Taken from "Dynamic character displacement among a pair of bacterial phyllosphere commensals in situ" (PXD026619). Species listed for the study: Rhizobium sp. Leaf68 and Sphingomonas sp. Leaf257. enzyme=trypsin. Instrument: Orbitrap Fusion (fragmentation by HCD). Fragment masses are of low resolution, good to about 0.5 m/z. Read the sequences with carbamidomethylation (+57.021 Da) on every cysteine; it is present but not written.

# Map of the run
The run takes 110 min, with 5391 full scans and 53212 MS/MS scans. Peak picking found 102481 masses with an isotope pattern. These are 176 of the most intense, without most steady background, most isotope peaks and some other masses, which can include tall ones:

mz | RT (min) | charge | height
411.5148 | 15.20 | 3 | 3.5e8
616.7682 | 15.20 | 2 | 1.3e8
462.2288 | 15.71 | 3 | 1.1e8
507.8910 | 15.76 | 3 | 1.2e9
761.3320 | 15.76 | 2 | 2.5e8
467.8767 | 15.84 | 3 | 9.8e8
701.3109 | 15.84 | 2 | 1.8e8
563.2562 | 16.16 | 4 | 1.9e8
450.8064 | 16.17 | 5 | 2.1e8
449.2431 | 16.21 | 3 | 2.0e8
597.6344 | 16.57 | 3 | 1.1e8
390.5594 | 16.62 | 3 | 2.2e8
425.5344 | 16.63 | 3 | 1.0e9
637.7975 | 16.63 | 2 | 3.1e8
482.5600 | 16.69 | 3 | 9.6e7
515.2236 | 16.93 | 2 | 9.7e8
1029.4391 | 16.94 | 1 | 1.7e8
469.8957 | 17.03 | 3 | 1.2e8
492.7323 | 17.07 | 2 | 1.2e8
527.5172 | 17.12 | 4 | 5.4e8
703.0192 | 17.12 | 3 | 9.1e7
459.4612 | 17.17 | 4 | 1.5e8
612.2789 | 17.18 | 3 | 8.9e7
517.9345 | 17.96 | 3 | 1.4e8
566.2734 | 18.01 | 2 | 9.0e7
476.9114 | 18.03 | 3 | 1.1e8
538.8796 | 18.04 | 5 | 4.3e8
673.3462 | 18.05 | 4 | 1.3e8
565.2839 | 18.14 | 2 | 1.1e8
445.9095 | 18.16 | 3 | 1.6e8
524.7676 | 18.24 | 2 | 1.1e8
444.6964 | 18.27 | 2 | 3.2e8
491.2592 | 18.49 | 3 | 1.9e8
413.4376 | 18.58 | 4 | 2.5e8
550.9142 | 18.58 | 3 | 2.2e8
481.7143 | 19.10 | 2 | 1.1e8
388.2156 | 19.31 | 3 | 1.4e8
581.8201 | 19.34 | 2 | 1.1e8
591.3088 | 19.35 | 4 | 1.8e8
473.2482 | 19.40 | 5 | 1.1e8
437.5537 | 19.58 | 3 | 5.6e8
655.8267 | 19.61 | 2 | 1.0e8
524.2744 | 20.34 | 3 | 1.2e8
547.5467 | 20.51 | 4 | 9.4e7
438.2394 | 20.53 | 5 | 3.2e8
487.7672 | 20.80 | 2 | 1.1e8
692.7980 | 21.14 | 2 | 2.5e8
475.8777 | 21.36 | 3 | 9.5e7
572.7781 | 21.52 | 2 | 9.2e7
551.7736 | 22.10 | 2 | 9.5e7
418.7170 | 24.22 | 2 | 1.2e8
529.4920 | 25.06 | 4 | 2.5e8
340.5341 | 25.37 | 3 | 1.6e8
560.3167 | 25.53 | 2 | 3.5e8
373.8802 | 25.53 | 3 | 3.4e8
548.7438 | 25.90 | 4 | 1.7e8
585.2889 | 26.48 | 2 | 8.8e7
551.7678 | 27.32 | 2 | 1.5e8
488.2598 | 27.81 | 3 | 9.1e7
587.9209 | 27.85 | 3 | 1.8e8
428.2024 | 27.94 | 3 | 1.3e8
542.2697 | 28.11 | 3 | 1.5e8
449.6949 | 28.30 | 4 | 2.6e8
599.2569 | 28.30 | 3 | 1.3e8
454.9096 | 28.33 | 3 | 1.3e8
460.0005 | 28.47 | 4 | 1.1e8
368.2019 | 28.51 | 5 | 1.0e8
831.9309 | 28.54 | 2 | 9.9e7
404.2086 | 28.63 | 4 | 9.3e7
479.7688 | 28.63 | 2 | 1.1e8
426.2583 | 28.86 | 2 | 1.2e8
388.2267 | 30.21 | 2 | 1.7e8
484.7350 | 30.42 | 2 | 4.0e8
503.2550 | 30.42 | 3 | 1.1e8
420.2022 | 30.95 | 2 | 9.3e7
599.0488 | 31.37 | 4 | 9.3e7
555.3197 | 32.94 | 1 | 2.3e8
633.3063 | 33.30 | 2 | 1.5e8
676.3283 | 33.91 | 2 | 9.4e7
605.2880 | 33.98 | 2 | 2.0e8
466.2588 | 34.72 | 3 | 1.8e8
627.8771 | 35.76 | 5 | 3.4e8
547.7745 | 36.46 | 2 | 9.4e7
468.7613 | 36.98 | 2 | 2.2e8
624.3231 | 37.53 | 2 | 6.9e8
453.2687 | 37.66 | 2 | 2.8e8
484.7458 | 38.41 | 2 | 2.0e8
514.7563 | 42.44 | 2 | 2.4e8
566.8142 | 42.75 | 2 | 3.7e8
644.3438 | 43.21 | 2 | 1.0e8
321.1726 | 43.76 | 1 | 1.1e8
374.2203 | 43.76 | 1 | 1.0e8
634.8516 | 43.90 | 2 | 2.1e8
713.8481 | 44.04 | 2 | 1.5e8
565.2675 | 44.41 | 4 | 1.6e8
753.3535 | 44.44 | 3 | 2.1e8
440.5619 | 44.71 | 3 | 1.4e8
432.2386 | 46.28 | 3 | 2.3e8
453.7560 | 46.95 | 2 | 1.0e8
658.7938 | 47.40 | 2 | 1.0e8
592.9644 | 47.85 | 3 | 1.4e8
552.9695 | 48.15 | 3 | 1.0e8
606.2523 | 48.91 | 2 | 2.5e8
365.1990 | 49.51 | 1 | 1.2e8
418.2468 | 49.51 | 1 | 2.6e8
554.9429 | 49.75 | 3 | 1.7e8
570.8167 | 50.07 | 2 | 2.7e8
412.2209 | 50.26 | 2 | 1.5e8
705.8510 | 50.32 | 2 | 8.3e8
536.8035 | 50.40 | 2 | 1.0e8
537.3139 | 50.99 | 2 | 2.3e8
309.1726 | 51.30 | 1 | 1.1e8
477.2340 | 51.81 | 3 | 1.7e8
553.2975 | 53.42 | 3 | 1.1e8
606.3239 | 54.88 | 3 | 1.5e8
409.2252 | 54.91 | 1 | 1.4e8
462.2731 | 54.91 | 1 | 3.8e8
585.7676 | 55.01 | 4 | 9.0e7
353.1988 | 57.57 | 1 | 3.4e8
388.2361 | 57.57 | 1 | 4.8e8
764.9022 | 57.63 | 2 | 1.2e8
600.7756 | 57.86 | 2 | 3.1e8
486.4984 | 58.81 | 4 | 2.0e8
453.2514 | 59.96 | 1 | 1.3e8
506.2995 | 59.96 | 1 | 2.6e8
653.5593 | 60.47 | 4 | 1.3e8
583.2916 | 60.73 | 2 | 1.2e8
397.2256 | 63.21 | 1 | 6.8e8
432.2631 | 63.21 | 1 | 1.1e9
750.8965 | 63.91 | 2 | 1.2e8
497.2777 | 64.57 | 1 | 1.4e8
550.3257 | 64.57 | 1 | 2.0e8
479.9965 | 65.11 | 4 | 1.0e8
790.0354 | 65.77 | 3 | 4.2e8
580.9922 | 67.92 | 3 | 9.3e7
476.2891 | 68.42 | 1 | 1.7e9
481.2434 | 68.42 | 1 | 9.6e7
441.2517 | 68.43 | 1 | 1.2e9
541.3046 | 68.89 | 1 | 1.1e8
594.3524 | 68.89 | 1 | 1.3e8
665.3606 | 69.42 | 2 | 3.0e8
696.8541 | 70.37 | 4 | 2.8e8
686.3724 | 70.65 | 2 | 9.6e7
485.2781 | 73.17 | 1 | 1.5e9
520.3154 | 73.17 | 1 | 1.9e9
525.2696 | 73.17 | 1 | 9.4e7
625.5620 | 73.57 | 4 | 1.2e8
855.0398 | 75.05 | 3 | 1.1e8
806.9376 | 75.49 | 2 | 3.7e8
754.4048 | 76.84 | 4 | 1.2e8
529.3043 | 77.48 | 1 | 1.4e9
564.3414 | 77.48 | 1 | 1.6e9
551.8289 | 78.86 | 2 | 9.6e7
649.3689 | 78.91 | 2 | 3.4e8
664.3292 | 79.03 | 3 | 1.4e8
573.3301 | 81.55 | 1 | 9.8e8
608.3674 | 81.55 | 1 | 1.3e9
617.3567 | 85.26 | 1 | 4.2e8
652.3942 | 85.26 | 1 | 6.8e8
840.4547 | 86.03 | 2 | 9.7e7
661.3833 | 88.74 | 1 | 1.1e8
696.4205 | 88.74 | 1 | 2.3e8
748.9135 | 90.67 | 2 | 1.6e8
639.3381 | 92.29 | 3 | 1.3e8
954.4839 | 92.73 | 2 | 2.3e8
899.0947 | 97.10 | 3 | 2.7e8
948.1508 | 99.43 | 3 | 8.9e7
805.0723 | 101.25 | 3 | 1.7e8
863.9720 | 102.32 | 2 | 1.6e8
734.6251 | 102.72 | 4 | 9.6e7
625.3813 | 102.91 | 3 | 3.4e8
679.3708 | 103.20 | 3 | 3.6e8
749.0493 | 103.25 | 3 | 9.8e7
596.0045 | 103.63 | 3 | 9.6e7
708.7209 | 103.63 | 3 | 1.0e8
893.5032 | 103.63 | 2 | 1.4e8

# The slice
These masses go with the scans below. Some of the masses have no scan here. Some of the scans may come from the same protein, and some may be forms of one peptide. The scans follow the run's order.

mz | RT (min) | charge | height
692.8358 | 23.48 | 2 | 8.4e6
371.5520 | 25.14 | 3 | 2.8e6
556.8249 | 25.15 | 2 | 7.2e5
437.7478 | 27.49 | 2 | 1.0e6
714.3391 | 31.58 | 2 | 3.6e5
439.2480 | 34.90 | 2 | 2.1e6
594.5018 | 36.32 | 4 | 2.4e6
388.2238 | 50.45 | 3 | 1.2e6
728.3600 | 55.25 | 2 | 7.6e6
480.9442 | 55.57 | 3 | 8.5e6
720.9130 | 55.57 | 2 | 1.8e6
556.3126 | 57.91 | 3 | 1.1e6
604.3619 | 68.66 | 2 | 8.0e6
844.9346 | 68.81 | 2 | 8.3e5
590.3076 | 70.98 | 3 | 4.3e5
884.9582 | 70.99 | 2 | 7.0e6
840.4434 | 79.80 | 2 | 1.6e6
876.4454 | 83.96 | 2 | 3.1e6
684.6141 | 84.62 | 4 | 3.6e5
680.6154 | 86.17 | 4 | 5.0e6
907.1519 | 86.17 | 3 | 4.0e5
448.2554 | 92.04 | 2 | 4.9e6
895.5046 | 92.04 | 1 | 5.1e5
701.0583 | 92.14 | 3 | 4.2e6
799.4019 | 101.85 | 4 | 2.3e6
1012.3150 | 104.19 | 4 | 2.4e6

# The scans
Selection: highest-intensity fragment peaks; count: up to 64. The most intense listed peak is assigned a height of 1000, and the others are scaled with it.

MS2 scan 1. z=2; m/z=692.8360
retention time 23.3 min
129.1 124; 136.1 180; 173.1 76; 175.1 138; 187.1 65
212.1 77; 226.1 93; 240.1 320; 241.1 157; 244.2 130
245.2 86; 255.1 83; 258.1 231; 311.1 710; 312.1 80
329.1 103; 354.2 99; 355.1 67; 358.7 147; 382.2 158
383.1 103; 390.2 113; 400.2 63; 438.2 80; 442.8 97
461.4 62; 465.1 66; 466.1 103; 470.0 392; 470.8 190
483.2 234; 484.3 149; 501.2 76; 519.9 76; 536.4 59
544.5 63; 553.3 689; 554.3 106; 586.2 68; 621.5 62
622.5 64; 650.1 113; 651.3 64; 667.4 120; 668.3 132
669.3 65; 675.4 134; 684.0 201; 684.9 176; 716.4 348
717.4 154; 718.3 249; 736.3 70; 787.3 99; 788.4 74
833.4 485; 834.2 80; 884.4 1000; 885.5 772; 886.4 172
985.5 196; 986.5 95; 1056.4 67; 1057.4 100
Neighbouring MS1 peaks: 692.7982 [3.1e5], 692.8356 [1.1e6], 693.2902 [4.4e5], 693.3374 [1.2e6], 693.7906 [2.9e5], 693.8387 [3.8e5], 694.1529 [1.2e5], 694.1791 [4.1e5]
Top hit: EQAATPAPAQGMGR - 99%
Peak annotations:
y9	884.4
b3-H2O	311.1
y7	716.4
b2-H2O	240.1
b5-H2O	483.2
b2	258.1
prec-H2O++	684.0
y10	985.5
b4-H2O	382.2
y7 isotope	717.4
y7++	358.7
y1	175.1
b3	329.1
y8	787.3
y9++	442.8
y10 isotope	986.5
b5	501.2
y11-H2O++	519.9
y11	1056.4
b7	669.3
b4	400.2

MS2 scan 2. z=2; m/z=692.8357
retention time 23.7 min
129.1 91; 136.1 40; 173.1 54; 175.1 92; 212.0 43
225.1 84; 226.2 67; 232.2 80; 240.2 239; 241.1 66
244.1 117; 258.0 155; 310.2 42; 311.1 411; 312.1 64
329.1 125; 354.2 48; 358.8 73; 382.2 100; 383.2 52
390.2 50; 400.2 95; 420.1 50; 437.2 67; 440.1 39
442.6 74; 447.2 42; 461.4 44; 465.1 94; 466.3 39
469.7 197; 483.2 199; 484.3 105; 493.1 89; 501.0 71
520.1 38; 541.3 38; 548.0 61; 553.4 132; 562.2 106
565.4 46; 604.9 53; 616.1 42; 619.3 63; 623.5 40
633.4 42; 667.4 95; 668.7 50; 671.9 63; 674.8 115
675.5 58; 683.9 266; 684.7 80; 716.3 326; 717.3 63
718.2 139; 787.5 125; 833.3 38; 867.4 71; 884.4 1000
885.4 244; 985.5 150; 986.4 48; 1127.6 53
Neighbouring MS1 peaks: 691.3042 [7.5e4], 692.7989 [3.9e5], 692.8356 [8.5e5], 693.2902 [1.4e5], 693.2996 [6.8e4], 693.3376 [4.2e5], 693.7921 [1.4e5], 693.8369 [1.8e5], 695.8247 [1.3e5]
The same precursor as scan 1 and at about the same time. Shared peaks include scan 1's b3, b4, y1, y7, y7++, y8, y9 and y10.
Top hit: EQAATPAPAQGMGR - 99%
Peak annotations:
y9	884.4
b3-H2O	311.1
y7	716.3
prec-H2O++	683.9
y9 isotope	885.4
b2-H2O	240.2
b5-H2O	483.2
b2	258.0
y10	985.5
b3	329.1
y8	787.5
b4-H2O	382.2
b4	400.2
y1	175.1
y2	232.2
y7++	358.8
y9-NH3	867.4
y6	619.3
y7 isotope	717.3
y12	1127.6
y4	420.1
y10 isotope	986.4

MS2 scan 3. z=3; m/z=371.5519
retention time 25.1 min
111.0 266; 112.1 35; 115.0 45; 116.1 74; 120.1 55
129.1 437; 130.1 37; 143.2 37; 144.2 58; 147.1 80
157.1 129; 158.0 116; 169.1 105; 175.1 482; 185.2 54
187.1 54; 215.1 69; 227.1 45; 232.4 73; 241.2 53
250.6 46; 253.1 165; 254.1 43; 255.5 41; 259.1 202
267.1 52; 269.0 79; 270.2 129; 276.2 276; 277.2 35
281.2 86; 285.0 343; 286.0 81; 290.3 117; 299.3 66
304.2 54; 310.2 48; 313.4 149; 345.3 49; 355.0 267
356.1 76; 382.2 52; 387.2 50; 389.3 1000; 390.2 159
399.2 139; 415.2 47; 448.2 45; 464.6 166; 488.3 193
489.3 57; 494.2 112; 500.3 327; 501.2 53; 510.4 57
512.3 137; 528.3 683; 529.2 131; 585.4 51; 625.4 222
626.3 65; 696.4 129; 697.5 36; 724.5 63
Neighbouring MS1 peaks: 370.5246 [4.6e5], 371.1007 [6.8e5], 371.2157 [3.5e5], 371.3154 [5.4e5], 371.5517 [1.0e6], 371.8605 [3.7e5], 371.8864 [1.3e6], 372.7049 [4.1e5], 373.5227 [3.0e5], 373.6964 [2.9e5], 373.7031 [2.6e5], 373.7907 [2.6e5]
Top hit: IREEPVITR - 99%
Peak annotations:
y3	389.3
b4	528.3
y1	175.1
y8++	500.3
y2	276.2
b5	625.4
y2-NH3	259.1
y4	488.3
b2-NH3	253.1
y3 isotope	390.2
b5++	313.4
b3	399.2
b4 isotope	529.2
b2	270.2
y6-H2O or a6	696.4
y1-H2O	157.1
b5 isotope	626.3
b6	724.5
y4 isotope	489.3
b3-NH3	382.2
y5	585.4

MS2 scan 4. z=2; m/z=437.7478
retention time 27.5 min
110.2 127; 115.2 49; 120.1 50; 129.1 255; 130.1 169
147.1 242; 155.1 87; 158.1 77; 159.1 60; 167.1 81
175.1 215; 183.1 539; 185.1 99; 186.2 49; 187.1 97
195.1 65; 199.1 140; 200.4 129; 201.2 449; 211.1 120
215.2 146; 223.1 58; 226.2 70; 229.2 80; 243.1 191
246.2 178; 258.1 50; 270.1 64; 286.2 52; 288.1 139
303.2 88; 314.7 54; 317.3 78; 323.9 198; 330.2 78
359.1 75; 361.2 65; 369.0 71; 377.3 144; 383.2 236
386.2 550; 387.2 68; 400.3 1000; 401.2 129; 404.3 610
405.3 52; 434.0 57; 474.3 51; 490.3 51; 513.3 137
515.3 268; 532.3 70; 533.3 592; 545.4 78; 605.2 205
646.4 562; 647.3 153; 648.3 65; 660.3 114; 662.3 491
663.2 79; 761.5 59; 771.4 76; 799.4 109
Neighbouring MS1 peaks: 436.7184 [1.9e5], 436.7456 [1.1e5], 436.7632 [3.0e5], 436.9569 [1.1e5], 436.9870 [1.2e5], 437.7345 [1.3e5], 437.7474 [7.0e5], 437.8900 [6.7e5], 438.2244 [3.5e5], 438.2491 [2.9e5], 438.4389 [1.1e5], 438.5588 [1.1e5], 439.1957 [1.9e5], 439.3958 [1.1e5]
Top hit: EVLESAVK - 95%
Peak annotations:
y4	404.3
y5	533.3
y6	646.4
a2	201.2
y5-H2O	515.3
y1-H2O	129.1
y1	147.1
y6++	323.9
y2	246.2
y6 isotope	647.3
b2-H2O	211.1
y3	317.3
y4 isotope	405.3

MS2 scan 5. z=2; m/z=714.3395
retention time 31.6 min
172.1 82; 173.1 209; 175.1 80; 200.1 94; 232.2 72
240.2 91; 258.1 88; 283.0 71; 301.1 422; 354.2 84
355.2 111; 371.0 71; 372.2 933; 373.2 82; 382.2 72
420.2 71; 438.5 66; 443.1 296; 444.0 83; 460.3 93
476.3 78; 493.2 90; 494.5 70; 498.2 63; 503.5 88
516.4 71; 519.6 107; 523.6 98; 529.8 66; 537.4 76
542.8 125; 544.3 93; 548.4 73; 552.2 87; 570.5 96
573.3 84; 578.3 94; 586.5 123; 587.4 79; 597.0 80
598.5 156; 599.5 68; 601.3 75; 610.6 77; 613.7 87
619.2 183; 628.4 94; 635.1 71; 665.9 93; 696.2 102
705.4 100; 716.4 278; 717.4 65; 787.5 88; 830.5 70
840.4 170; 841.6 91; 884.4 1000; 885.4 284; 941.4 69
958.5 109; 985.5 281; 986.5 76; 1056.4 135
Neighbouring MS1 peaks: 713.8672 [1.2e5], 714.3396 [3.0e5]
Against scan 1, this peptide measures about 43.01 Da heavier. Shared peaks include that scan's y1, y7, y8, y9, y10 and y11. Shifted by that mass: scan 1's b2 to 301.1, b3 to 372.2, b4 to 443.1, b5 to 544.3.
Top hit: [Carbamyl]-EQAATPAPAQGMGR - 90%
Peak annotations:
y9	884.4
b3	372.2
b2	301.1
b4	443.1
y9 isotope	885.4
y10	985.5
y7	716.4
b1	173.1
y6	619.2
y11	1056.4
b3-NH3	355.2
prec-H2O++	705.4
y13++	628.4
b5	544.3
y10++	493.2
y8	787.5
b3-H2O	354.2
b4 isotope	444.0
b3 isotope	373.2
y1	175.1
y10 isotope	986.5
y6-H2O	601.3
y5	548.4
y2	232.2
a5	516.4
y4	420.2
b2-H2O	283.0
y7 isotope	717.4

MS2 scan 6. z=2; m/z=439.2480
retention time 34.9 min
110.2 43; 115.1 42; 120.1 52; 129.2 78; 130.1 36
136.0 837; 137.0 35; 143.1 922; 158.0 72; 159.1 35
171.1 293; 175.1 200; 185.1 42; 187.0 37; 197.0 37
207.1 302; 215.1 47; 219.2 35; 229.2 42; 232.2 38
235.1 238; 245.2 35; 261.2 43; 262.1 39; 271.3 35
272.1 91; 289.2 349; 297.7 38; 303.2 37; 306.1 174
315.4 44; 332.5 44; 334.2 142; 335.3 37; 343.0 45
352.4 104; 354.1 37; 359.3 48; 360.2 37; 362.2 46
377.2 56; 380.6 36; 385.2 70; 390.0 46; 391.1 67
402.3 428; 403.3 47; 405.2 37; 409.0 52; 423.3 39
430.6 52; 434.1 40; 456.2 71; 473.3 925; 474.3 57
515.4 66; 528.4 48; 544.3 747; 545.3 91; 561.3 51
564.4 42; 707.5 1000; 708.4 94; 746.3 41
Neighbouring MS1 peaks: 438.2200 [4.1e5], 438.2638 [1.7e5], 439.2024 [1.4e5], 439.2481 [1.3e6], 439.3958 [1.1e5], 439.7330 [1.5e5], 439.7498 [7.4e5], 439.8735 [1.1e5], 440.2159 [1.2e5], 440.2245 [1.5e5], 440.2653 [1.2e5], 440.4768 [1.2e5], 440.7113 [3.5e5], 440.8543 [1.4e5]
Top hit: AVYAALGGR - 99%
Peak annotations:
y7	707.5
y5	473.3
a2	143.1
immonium Y	136.0
y6	544.3
y4	402.3
y3	289.2
b2	171.1
y1	175.1
a3	306.1
b3	334.2
y7 isotope	708.4
y6 isotope	545.3
y3-NH3	272.1
y4-NH3	385.2
y5 isotope	474.3
a4	377.2
y2-NH3	215.1
y4 isotope	403.3
y2	232.2
b4	405.2

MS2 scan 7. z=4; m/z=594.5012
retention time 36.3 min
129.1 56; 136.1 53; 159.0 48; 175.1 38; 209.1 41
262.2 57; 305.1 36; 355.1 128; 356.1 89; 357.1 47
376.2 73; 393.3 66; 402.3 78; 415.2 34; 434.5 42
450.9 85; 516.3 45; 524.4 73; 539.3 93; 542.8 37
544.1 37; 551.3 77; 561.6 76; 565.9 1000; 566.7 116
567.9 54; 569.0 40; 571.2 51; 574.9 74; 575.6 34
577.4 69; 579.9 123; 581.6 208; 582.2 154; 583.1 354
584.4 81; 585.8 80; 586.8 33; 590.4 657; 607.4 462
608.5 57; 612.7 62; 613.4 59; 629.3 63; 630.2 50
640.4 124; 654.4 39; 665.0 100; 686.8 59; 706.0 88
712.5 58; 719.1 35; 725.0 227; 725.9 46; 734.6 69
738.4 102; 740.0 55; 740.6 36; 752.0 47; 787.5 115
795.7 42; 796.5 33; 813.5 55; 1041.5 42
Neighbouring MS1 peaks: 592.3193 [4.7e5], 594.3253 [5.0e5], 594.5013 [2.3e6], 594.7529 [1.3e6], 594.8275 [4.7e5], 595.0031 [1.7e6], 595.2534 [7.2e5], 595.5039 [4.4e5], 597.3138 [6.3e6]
Top hit: unidentified

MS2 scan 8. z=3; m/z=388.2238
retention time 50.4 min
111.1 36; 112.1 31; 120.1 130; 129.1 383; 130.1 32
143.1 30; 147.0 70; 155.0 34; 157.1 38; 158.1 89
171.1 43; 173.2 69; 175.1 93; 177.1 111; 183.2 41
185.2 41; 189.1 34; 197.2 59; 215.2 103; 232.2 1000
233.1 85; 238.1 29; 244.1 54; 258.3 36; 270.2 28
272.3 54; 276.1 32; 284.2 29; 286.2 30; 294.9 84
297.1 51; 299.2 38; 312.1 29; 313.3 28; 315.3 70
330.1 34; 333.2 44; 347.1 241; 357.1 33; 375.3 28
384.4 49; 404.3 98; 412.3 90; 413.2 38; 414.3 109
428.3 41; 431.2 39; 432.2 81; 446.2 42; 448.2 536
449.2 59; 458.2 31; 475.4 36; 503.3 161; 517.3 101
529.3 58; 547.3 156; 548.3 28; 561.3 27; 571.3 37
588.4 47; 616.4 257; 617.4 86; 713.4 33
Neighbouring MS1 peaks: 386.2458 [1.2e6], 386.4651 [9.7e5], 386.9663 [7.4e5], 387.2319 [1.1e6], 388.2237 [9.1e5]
Top hit: GFKVALVTDGR - 98%
Peak annotations:
y2	232.2
y4	448.2
b6	616.4
y3	347.1
b5	503.3
y5	547.3
immonium F	120.1
a2	177.1
b4-H2O	414.3
y2-NH3	215.2
a4	404.3
y1	175.1
y1-NH3	158.1
b6 isotope	617.4
b4	432.2
y4 isotope	449.2
b3	333.2
y4-NH3	431.2
y1-H2O	157.1
y5 isotope	548.3

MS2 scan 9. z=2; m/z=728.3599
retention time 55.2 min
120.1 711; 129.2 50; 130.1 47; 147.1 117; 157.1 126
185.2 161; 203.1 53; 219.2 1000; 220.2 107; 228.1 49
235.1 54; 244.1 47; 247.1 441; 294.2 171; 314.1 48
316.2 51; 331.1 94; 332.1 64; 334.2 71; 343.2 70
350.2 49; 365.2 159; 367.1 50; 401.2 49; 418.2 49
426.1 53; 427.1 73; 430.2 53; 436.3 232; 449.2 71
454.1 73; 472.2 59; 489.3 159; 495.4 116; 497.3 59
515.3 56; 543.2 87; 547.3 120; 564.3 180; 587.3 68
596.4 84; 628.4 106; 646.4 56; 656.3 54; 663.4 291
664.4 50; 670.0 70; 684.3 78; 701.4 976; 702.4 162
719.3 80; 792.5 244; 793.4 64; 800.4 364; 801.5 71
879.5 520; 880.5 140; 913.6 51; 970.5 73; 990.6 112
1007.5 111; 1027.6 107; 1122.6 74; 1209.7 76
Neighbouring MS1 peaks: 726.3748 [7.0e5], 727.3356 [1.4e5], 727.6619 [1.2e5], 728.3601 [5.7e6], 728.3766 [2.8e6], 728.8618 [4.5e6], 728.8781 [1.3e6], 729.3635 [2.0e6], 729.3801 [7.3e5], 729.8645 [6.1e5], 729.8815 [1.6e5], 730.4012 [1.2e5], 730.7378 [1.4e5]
Top hit: VFSDQSEVQAAFK - 99%
Peak annotations:
a2	219.2
immonium F	120.1
y8	879.5
b2	247.1
y6	663.4
y7	792.5
y4	436.3
y5	564.3
y2	294.2
y3	365.2
y8 isotope	880.5
y5-NH3	547.3
y1	147.1
y9-H2O++	495.4
y9-NH3	990.6
y9	1007.5
y11-H2O++	596.4
y11	1209.7
y10	1122.6
b4	449.2
b3	334.2
b3-H2O	316.2
y1-H2O	129.2
y4-H2O	418.2

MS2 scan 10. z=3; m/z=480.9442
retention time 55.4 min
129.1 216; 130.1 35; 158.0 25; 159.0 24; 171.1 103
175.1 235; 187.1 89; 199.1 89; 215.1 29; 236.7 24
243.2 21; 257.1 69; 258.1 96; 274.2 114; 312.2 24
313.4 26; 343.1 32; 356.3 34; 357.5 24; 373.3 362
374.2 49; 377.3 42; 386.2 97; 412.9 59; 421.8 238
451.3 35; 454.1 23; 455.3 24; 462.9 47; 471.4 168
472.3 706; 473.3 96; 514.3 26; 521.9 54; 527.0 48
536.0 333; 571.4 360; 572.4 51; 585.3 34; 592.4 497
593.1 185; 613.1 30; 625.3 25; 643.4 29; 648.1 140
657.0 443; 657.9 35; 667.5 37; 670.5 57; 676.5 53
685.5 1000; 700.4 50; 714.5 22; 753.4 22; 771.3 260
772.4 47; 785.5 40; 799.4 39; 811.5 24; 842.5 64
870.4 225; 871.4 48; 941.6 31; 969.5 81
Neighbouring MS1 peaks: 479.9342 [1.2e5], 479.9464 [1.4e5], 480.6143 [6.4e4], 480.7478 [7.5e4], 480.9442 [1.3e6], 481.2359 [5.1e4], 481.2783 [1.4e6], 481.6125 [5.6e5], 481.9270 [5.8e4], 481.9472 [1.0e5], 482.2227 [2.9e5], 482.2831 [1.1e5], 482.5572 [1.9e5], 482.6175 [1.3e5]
Top hit: AGELERDVVVVVR - 99%
Peak annotations:
y12++	685.5
y4	472.3
y10++	592.4
y11++	657.0
y3	373.3
y5	571.4
y9++	536.0
b7	771.3
y1	175.1
b8	870.4
b2	129.1
y8++	471.4
y11-H2O++	648.1
y2	274.2
b7++	386.2
y4 isotope	473.3
b3	258.1
y3++	187.1
b9	969.5
y6	670.5
y5 isotope	572.4
y3 isotope	374.2
b8 isotope	871.4
b7 isotope	772.4
y7	785.5
y3-NH3	356.3
y8	941.6
y4-NH3	455.3
y4++	236.7
b7-H2O	753.4

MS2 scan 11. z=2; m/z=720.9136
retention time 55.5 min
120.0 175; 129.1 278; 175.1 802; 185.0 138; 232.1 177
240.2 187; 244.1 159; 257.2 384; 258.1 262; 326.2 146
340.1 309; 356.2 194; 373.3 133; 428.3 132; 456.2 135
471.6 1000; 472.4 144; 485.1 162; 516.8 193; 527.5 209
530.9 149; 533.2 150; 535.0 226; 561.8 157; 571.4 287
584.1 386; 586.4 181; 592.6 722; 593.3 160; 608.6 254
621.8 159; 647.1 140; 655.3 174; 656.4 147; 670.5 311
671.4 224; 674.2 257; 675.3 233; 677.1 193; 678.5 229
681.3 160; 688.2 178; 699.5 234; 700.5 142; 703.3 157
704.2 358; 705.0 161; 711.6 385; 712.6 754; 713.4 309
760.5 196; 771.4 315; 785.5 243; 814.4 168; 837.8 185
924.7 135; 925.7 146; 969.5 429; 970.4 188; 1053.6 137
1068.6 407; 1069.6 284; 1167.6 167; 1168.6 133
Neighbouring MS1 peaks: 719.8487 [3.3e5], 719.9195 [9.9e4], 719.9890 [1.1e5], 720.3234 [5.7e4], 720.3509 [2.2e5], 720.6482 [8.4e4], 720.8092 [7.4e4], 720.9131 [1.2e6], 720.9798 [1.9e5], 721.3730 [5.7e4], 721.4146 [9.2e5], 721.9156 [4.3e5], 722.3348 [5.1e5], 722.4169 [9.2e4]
The same neutral mass as scan 10, at another charge and at about the same time. Shared peaks include scan 10's b9, y1, y3, y5, y6, y7, y8++ and y10++.
Top hit: AGELERDVVVVVR - 99%
Peak annotations:
y8++	471.6
y1	175.1
y10++	592.6
b9	969.5
b10	1068.6
prec-H2O++	711.6
y2-NH3	257.2
b7	771.4
y6	670.5
y5	571.4
b10 isotope	1069.6
b2	129.1
b3	258.1
y7	785.5
b9 isotope	970.4
b11	1167.6
y3	373.3
b11 isotope	1168.6

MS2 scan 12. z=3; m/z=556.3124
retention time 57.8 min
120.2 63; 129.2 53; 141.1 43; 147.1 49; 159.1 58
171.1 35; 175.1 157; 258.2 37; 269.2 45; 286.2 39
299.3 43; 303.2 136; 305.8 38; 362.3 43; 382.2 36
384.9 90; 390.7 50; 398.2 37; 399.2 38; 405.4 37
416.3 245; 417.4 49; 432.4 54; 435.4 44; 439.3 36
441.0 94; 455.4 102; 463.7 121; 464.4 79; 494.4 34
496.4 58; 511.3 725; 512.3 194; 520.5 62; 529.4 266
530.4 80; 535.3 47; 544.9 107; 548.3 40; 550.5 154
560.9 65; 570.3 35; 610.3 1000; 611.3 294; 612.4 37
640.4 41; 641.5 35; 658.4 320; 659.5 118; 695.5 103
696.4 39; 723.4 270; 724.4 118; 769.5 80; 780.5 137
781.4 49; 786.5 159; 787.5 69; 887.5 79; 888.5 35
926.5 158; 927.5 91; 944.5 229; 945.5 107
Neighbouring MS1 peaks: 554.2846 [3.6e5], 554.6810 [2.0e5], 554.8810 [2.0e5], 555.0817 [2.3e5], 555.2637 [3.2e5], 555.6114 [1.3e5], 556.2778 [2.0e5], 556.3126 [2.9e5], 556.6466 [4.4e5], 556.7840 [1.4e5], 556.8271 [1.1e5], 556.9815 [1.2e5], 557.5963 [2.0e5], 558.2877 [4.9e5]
Top hit: RAAPDVIGTQELLQR - 99%
Peak annotations:
b6	610.3
b5 or y4-H2O	511.3
y5	658.4
b6 isotope	611.3
b7	723.4
y4	529.4
y3	416.3
y8	944.5
y6	786.5
y8-H2O	926.5
y1	175.1
prec-H2O+++	550.5
b8	780.5
y2	303.2
y8-H2O++	463.7
y5 isotope	659.5
b7 isotope	724.4
y8 isotope	945.5
y8-H2O isotope	927.5
y6-NH3	769.5
y4 isotope	530.4
y7	887.5
y6 isotope	787.5
a1	129.2
b8++	390.7
b8 isotope	781.4
y3 isotope	417.4
b3	299.3
b7++	362.3
y5-H2O	640.4
y2-NH3	286.2
y3-NH3	399.2
b6++	305.8
y7 isotope	888.5
b5-NH3	494.4

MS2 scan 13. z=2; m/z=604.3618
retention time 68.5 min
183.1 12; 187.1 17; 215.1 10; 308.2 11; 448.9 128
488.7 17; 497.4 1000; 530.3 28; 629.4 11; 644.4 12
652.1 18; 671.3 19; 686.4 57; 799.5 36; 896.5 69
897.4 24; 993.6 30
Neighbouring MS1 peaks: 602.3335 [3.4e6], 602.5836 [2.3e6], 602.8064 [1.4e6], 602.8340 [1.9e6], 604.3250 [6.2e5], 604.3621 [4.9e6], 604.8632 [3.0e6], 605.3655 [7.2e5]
Top hit: LTPPLGVLQNR - 99%
Peak annotations:
y9++	497.4
y8++	448.9
y8	896.5
y6	686.4
y7	799.5
y9	993.6
y4	530.3
y8 isotope	897.4

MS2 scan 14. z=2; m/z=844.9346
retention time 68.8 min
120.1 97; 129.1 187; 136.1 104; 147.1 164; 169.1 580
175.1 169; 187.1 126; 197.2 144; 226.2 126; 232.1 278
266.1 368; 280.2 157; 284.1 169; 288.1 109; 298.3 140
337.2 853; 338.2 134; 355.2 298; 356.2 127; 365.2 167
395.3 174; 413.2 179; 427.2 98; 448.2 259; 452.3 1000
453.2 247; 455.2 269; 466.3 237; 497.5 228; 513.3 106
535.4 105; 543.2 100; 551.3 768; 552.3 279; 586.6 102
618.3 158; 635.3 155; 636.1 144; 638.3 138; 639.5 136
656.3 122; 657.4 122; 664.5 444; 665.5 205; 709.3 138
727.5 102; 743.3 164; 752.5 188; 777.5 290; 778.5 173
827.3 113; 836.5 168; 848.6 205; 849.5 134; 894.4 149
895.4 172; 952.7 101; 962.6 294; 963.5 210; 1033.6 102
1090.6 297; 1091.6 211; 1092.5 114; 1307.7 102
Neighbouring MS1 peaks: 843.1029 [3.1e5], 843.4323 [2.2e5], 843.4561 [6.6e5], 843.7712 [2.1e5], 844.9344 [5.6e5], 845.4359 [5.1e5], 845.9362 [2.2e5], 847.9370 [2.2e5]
Top hit: EGPVTDGANALIVGYGR - 99%
Peak annotations:
y4	452.3
y5	551.3
b2-H2O	169.1
y6	664.5
b3-H2O	266.1
a4	355.2
y11	1090.6
y9	962.6
y7	777.5
y5 isotope	552.3
y2	232.1
y4 isotope	453.2
b5-H2O	466.3
y11 isotope	1091.6
y9 isotope	963.5
y6 isotope	665.5
y8	848.6
y3	395.3
y7 isotope	778.5
b10-NH3	895.4
y1	175.1
b3	284.1
b4-H2O	365.2
b10-H2O	894.4
b8-H2O	709.3
b7-H2O	638.3
y8 isotope	849.5
b2	187.1
b7	656.3
immonium Y	136.1
y10	1033.6
b8	727.5

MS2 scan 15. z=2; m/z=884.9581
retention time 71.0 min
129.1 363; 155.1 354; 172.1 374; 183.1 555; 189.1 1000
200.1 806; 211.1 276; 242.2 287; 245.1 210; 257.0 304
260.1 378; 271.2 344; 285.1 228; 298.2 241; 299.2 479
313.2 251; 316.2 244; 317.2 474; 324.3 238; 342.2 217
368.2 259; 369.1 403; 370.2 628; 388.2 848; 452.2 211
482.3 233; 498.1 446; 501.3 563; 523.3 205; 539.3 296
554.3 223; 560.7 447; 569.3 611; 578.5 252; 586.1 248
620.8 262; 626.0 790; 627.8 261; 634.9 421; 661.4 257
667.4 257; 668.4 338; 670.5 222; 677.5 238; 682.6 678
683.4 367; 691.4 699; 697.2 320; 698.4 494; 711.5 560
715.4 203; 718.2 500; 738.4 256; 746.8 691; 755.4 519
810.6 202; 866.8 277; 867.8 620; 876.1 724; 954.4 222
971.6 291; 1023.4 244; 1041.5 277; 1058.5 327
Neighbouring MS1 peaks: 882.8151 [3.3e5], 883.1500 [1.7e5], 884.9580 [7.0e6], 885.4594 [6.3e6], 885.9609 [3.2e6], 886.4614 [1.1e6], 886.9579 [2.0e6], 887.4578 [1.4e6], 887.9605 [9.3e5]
Top hit: QAADEAEKGASPILAGAGL - 99%
Peak annotations:
y2	189.1
y5	388.2
b2	200.1
prec-H2O++	876.1
y5-H2O	370.2
y6	501.3
y8	711.5
b2-NH3	183.1
b16++	755.4
y4-H2O	299.2
y4	317.2
b13++	634.9
b4-NH3	369.1
y3	260.1
a2	172.1
b3	271.2
b11	1058.5
b7-H2O	697.2
y3-H2O	242.2
b11-NH3	1041.5
y14++	627.8
b4-H2O	368.2
b12++	578.5
b10-NH3	954.4
b7	715.4

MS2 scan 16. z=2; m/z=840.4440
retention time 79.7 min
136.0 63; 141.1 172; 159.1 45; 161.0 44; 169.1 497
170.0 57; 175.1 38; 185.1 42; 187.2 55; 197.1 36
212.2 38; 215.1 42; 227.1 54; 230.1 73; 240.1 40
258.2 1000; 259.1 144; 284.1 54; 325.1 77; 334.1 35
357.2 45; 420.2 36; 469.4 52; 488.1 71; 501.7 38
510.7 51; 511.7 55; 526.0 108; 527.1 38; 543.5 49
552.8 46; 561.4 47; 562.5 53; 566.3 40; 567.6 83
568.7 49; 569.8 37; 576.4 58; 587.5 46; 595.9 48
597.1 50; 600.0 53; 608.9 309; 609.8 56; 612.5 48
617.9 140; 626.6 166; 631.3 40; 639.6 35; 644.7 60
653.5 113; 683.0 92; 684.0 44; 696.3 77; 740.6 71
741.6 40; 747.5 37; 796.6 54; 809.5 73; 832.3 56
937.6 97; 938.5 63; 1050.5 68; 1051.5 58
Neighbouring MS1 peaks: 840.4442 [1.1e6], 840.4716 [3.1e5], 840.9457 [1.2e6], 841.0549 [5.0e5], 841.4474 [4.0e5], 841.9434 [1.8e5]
Top hit: MGGELHALQLTTAVPAA - 95%
Peak annotations:
y3	258.2
b12-H2O++	617.9
y13++	653.5
b10++	526.0
b9	937.6
b7	696.3
b8	809.5
b5	488.1
b10	1050.5
b9 isotope	938.5
b10 isotope	1051.5
y3-H2O	240.1

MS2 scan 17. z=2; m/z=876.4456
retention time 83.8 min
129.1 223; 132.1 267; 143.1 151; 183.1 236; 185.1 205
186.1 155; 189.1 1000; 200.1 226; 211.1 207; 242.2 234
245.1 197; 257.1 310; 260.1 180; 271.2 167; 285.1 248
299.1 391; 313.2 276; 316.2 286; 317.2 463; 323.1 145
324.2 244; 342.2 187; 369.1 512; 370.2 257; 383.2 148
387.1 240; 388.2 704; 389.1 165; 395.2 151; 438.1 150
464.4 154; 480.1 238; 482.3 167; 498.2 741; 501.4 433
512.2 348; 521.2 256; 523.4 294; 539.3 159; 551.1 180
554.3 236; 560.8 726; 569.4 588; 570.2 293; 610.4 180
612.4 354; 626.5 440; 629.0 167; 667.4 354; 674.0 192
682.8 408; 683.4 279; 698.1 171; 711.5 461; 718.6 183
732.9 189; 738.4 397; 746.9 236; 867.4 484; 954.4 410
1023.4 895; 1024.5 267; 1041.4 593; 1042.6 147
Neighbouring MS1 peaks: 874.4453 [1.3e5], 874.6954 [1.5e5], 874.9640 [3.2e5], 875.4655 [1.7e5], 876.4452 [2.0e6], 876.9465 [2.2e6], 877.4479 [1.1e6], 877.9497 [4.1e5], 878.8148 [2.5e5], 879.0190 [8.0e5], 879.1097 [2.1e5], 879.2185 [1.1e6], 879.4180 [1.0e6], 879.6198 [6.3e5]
Compared with scan 15, the neutral mass is about 17.02 Da lighter. The peaks in common include that scan's y2, y3, y4, y5, y6 and y8. Shifted by that mass, divided by the ion's charge: that scan's b2 to 183.1, b7 to 698.1, b11 to 1041.4, b13++ to 626.5, b16++ to 746.9.
Top hit: [Gln->pyro-Glu]-QAADEAEKGASPILAGAGL - 99%
Peak annotations:
y2	189.1
b11-H2O	1023.4
b5	498.2
y5	388.2
b11	1041.4
b4	369.1
prec-H2O++	867.4
y4	317.2
y8	711.5
b13++	626.5
y6	501.4
b10	954.4
y1	132.1
b11-H2O isotope	1024.5
b5-H2O	480.1
b16++	746.9
b2	183.1
y3-H2O	242.2
b15++	718.6
b6-H2O	551.1
y3	260.1
b7	698.1
y5 isotope	389.1
b11 isotope	1042.6

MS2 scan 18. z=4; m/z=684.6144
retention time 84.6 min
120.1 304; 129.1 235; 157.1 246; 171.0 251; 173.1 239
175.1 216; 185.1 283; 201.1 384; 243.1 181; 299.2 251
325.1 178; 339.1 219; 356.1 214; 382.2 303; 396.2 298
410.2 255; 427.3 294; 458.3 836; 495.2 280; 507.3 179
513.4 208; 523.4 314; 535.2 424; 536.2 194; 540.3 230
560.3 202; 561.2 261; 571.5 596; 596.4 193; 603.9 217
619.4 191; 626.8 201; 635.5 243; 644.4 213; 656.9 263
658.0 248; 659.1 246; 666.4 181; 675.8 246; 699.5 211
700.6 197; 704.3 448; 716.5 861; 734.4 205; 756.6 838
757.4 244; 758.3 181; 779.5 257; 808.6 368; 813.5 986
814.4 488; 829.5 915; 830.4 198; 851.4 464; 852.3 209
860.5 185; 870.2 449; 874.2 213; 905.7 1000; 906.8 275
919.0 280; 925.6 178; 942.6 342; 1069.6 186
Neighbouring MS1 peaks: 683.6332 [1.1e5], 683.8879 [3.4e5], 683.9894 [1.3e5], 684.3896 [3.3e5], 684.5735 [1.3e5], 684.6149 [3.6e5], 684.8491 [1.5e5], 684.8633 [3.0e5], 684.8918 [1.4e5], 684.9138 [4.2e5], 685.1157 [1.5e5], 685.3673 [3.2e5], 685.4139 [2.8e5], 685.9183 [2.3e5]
Top hit: M[Oxidation]SGASGKVPCAIHLSPEAIGGGAIGLIR - 90%
Peak annotations:
b18++	905.7
y9	813.5
b8-H2O	716.5
y8	756.6
y4	458.3
y5	571.5
y9 isotope	814.4
b17++	870.2
y3++	201.1
a1	120.1
b13++	656.9
y1-H2O	157.1
b7	635.5
y1	175.1
y7	699.5
b8	734.4
b6	507.3

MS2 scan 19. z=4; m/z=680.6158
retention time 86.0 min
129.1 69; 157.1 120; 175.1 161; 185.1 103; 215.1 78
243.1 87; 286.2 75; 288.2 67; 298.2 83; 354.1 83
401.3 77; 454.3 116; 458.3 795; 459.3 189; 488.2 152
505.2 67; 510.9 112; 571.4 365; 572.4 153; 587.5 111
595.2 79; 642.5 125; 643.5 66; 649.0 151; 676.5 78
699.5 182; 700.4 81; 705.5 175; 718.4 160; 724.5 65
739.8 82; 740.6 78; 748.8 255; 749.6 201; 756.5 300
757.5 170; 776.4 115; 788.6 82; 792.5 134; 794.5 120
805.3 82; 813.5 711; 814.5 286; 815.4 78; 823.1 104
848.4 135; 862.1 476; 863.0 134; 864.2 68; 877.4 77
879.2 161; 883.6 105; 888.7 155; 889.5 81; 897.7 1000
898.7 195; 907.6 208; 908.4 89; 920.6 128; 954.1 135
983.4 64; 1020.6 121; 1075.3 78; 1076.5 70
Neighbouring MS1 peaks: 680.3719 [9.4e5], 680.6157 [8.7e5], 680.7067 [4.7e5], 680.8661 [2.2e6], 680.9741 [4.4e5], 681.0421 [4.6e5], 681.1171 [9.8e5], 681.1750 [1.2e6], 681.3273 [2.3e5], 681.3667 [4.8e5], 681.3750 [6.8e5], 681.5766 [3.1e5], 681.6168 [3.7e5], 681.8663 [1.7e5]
Relative to scan 18, this peptide measures about 15.99 Da lighter. The peaks in common include that scan's y1, y4, y5, y7, y8 and y9. Shifted by that mass, divided by the ion's charge: scan 18's b8 to 718.4, b13++ to 649.0, b17++ to 862.1, b18++ to 897.7.
Top hit: MSGASGKVPCAIHLSPEAIGGGAIGLIR - 99%
Peak annotations:
b18++	897.7
y4	458.3
y9	813.5
b17++	862.1
y5	571.4
y8	756.5
y9 isotope	814.5
y4 isotope	459.3
y7	699.5
b14++	705.5
y8 isotope	757.5
y1	175.1
b8	718.4
b18-H2O++	888.7
y5 isotope	572.4
b10++	488.2
b13++	649.0
b19++	954.1
y6	642.5
y1-H2O	157.1
b15-H2O++	739.8
b16-H2O++	788.6
b23++	1075.3
y3	401.3
y5++	286.2
y2	288.2
y6 isotope	643.5

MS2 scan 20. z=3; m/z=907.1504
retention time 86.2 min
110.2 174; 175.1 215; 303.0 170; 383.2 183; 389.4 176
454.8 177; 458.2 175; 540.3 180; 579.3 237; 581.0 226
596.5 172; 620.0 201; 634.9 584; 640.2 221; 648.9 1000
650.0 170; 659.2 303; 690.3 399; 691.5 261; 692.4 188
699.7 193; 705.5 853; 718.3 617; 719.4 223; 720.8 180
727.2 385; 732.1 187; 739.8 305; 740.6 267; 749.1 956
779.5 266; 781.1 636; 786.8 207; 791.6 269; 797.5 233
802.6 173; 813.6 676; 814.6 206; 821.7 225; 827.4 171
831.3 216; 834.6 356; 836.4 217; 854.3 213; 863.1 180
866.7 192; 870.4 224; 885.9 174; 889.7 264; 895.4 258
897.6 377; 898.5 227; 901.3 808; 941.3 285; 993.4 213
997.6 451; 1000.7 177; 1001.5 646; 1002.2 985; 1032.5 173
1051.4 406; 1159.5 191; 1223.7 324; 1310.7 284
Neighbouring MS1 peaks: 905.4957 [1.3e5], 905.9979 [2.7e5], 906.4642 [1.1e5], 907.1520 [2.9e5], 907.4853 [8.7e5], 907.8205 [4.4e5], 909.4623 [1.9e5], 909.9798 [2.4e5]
Same neutral mass as scan 19, in a different charge state and at about the same time. The peaks in common include scan 19's b8, b13++, b14++, b18++, y1, y4 and y9.
Top hit: MSGASGKVPCAIHLSPEAIGGGAIGLIR - 90%
Peak annotations:
b13++	648.9
b15++	749.1
b14++	705.5
prec-H2O+++	901.3
y9	813.6
y20++	1001.5
y16++	781.1
b8	718.3
y11	997.6
y21++	1051.4
a8	690.3
b18++	897.6
y26+++	834.6
y13	1223.7
y14	1310.7
b16++ or b9-H2O	797.5
b8 isotope	719.4
y1	175.1
y9 isotope	814.6
b12	1159.5
y3-H2O	383.2
y4	458.2

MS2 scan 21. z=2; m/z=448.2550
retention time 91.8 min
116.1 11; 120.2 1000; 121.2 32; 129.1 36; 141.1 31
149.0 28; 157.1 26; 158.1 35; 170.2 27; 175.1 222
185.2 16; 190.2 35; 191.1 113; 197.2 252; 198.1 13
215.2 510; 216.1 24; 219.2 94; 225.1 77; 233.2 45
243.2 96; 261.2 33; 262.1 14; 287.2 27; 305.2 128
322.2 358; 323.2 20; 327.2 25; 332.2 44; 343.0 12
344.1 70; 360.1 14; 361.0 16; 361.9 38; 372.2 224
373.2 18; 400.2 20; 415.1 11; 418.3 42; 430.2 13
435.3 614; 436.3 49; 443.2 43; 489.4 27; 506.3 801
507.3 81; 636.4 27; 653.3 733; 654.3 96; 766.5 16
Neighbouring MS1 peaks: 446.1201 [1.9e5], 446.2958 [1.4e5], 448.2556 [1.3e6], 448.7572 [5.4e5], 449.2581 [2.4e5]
Top hit: ELFALFR - 99%
Peak annotations:
immonium F	120.2
y4	506.3
y5	653.3
y3	435.3
a2	215.2
y2	322.2
b3-H2O	372.2
y1	175.1
y2-NH3	305.2
y5 isotope	654.3
b2	243.2
y4 isotope	507.3
b2-H2O	225.1
y3 isotope	436.3
b4-H2O	443.2
y3-NH3	418.3
y1-NH3	158.1
y5-NH3	636.4
y4-NH3	489.4
y1-H2O	157.1
y5++	327.2
b3-H2O isotope	373.2

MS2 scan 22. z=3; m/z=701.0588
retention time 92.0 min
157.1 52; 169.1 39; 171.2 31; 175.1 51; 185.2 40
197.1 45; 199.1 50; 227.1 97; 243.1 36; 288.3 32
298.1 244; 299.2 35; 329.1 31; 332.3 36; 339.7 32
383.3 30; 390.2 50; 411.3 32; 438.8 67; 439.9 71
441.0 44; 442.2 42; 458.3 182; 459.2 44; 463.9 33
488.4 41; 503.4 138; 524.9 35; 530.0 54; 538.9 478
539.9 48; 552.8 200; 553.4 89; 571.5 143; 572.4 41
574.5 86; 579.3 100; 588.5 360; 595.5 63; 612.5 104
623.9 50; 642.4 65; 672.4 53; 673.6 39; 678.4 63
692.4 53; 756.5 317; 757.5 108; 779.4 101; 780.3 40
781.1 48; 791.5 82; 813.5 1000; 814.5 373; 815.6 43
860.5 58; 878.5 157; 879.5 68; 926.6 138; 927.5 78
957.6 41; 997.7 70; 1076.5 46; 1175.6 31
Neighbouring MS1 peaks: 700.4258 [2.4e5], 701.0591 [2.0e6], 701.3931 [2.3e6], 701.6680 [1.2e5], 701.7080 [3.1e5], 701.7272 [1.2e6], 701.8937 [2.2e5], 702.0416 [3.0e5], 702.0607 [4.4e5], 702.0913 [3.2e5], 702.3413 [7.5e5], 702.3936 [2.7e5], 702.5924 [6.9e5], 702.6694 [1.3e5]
Compared with scan 20, the neutral mass is about 618.27 Da lighter. Shared peaks include that scan's y1, y4, y9, y11 and y16++. Moved by the same mass, divided by the ion's charge: scan 20's b13++ to 339.7 (b6++ here), b15++ to 439.9 (b8++ here), b18++ to 588.5 (b11++ here).
Top hit: VPCAIHLSPEAIGGGAIGLIR - 99%
Peak annotations:
y9	813.5
y9 isotope	814.5
b11++	588.5
y8	756.5
b10++	552.8
y4	458.3
b8	878.5
y5	571.5
y10	926.6
y8 isotope	757.5
y13++	612.5
b11-H2O++	579.3
b7	791.5
y10 isotope	927.5
b8++	439.9
y11	997.7
b8 isotope	879.5
y6	642.4
b6	678.4
b8-H2O	860.5
y1	175.1
y16++	781.1
b2	197.1
y4 isotope	459.2
b9++	488.4
y5 isotope	572.4
b9-H2O	957.6
a2	169.1
y10++	463.9
b6++	339.7
y2	288.3
a3	329.1
b11	1175.6

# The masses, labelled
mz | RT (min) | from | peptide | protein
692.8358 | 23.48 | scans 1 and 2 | EQAATPAPAQGMGR | edd
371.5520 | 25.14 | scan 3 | IREEPVITR | Cation:proton antiporter (A0ABU5LKZ1)
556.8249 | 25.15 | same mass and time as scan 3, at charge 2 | IREEPVITR | Cation:proton antiporter (A0ABU5LKZ1)
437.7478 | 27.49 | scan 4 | EVLESAVK | Cation:proton antiporter (A0ABU5LKZ1)
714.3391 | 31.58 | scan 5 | [Carbamyl]-EQAATPAPAQGMGR | edd
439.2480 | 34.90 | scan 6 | AVYAALGGR | ATP-binding protein (A0A147J691)
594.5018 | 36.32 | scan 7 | not assigned | -
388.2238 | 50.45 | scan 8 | GFKVALVTDGR | edd
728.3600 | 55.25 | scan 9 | VFSDQSEVQAAFK | edd
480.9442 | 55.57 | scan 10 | AGELERDVVVVVR | edd
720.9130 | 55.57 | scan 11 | AGELERDVVVVVR | edd
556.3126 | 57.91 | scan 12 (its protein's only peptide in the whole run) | RAAPDVIGTQELLQR | Endonuclease/exonuclease/phosphatase family protein (A0A7Y7QYN6) (rests on one peptide)
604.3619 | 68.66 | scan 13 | LTPPLGVLQNR | edd
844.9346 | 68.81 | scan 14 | EGPVTDGANALIVGYGR | Cation:proton antiporter (A0ABU5LKZ1)
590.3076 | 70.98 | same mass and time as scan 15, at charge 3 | QAADEAEKGASPILAGAGL | edd
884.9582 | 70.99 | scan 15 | QAADEAEKGASPILAGAGL | edd
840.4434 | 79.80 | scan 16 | MGGELHALQLTTAVPAA | ATP-binding protein (A0A147J691)
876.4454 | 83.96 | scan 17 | [Gln->pyro-Glu]-QAADEAEKGASPILAGAGL | edd
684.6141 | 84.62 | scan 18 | M[Oxidation]SGASGKVPCAIHLSPEAIGGGAIGLIR | edd
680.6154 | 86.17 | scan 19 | MSGASGKVPCAIHLSPEAIGGGAIGLIR | edd
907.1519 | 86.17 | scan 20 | MSGASGKVPCAIHLSPEAIGGGAIGLIR | edd
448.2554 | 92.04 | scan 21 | ELFALFR | edd
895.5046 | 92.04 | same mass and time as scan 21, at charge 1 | ELFALFR | edd
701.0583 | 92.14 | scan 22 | VPCAIHLSPEAIGGGAIGLIR | edd
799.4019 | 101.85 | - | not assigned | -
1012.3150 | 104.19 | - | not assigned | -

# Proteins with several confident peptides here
- Scans 1, 2, 5, 8, 9, 10, 11, 13, 15, 17, 18, 19, 20, 21 and 22: 9 peptides of Phosphogluconate dehydratase (edd, A0ABU5LP34, Sphingomonas sanguinis). These scans cover residues 450-475, 490-539 and 566-605 of its 605 residues.
- Scans 3, 4 and 14: 3 peptides of Cation:proton antiporter (N4G62_00995, A0ABU5LKZ1, Sphingomonas sanguinis). These scans cover residues 383-391, 396-412 and 520-527 of its 582 residues.
- Scans 6 and 16: 2 peptides of ATP-binding protein (HKX05_18750, A0A147J691, Sphingomonas sanguinis). These scans cover residues 53-78 of its 78 residues.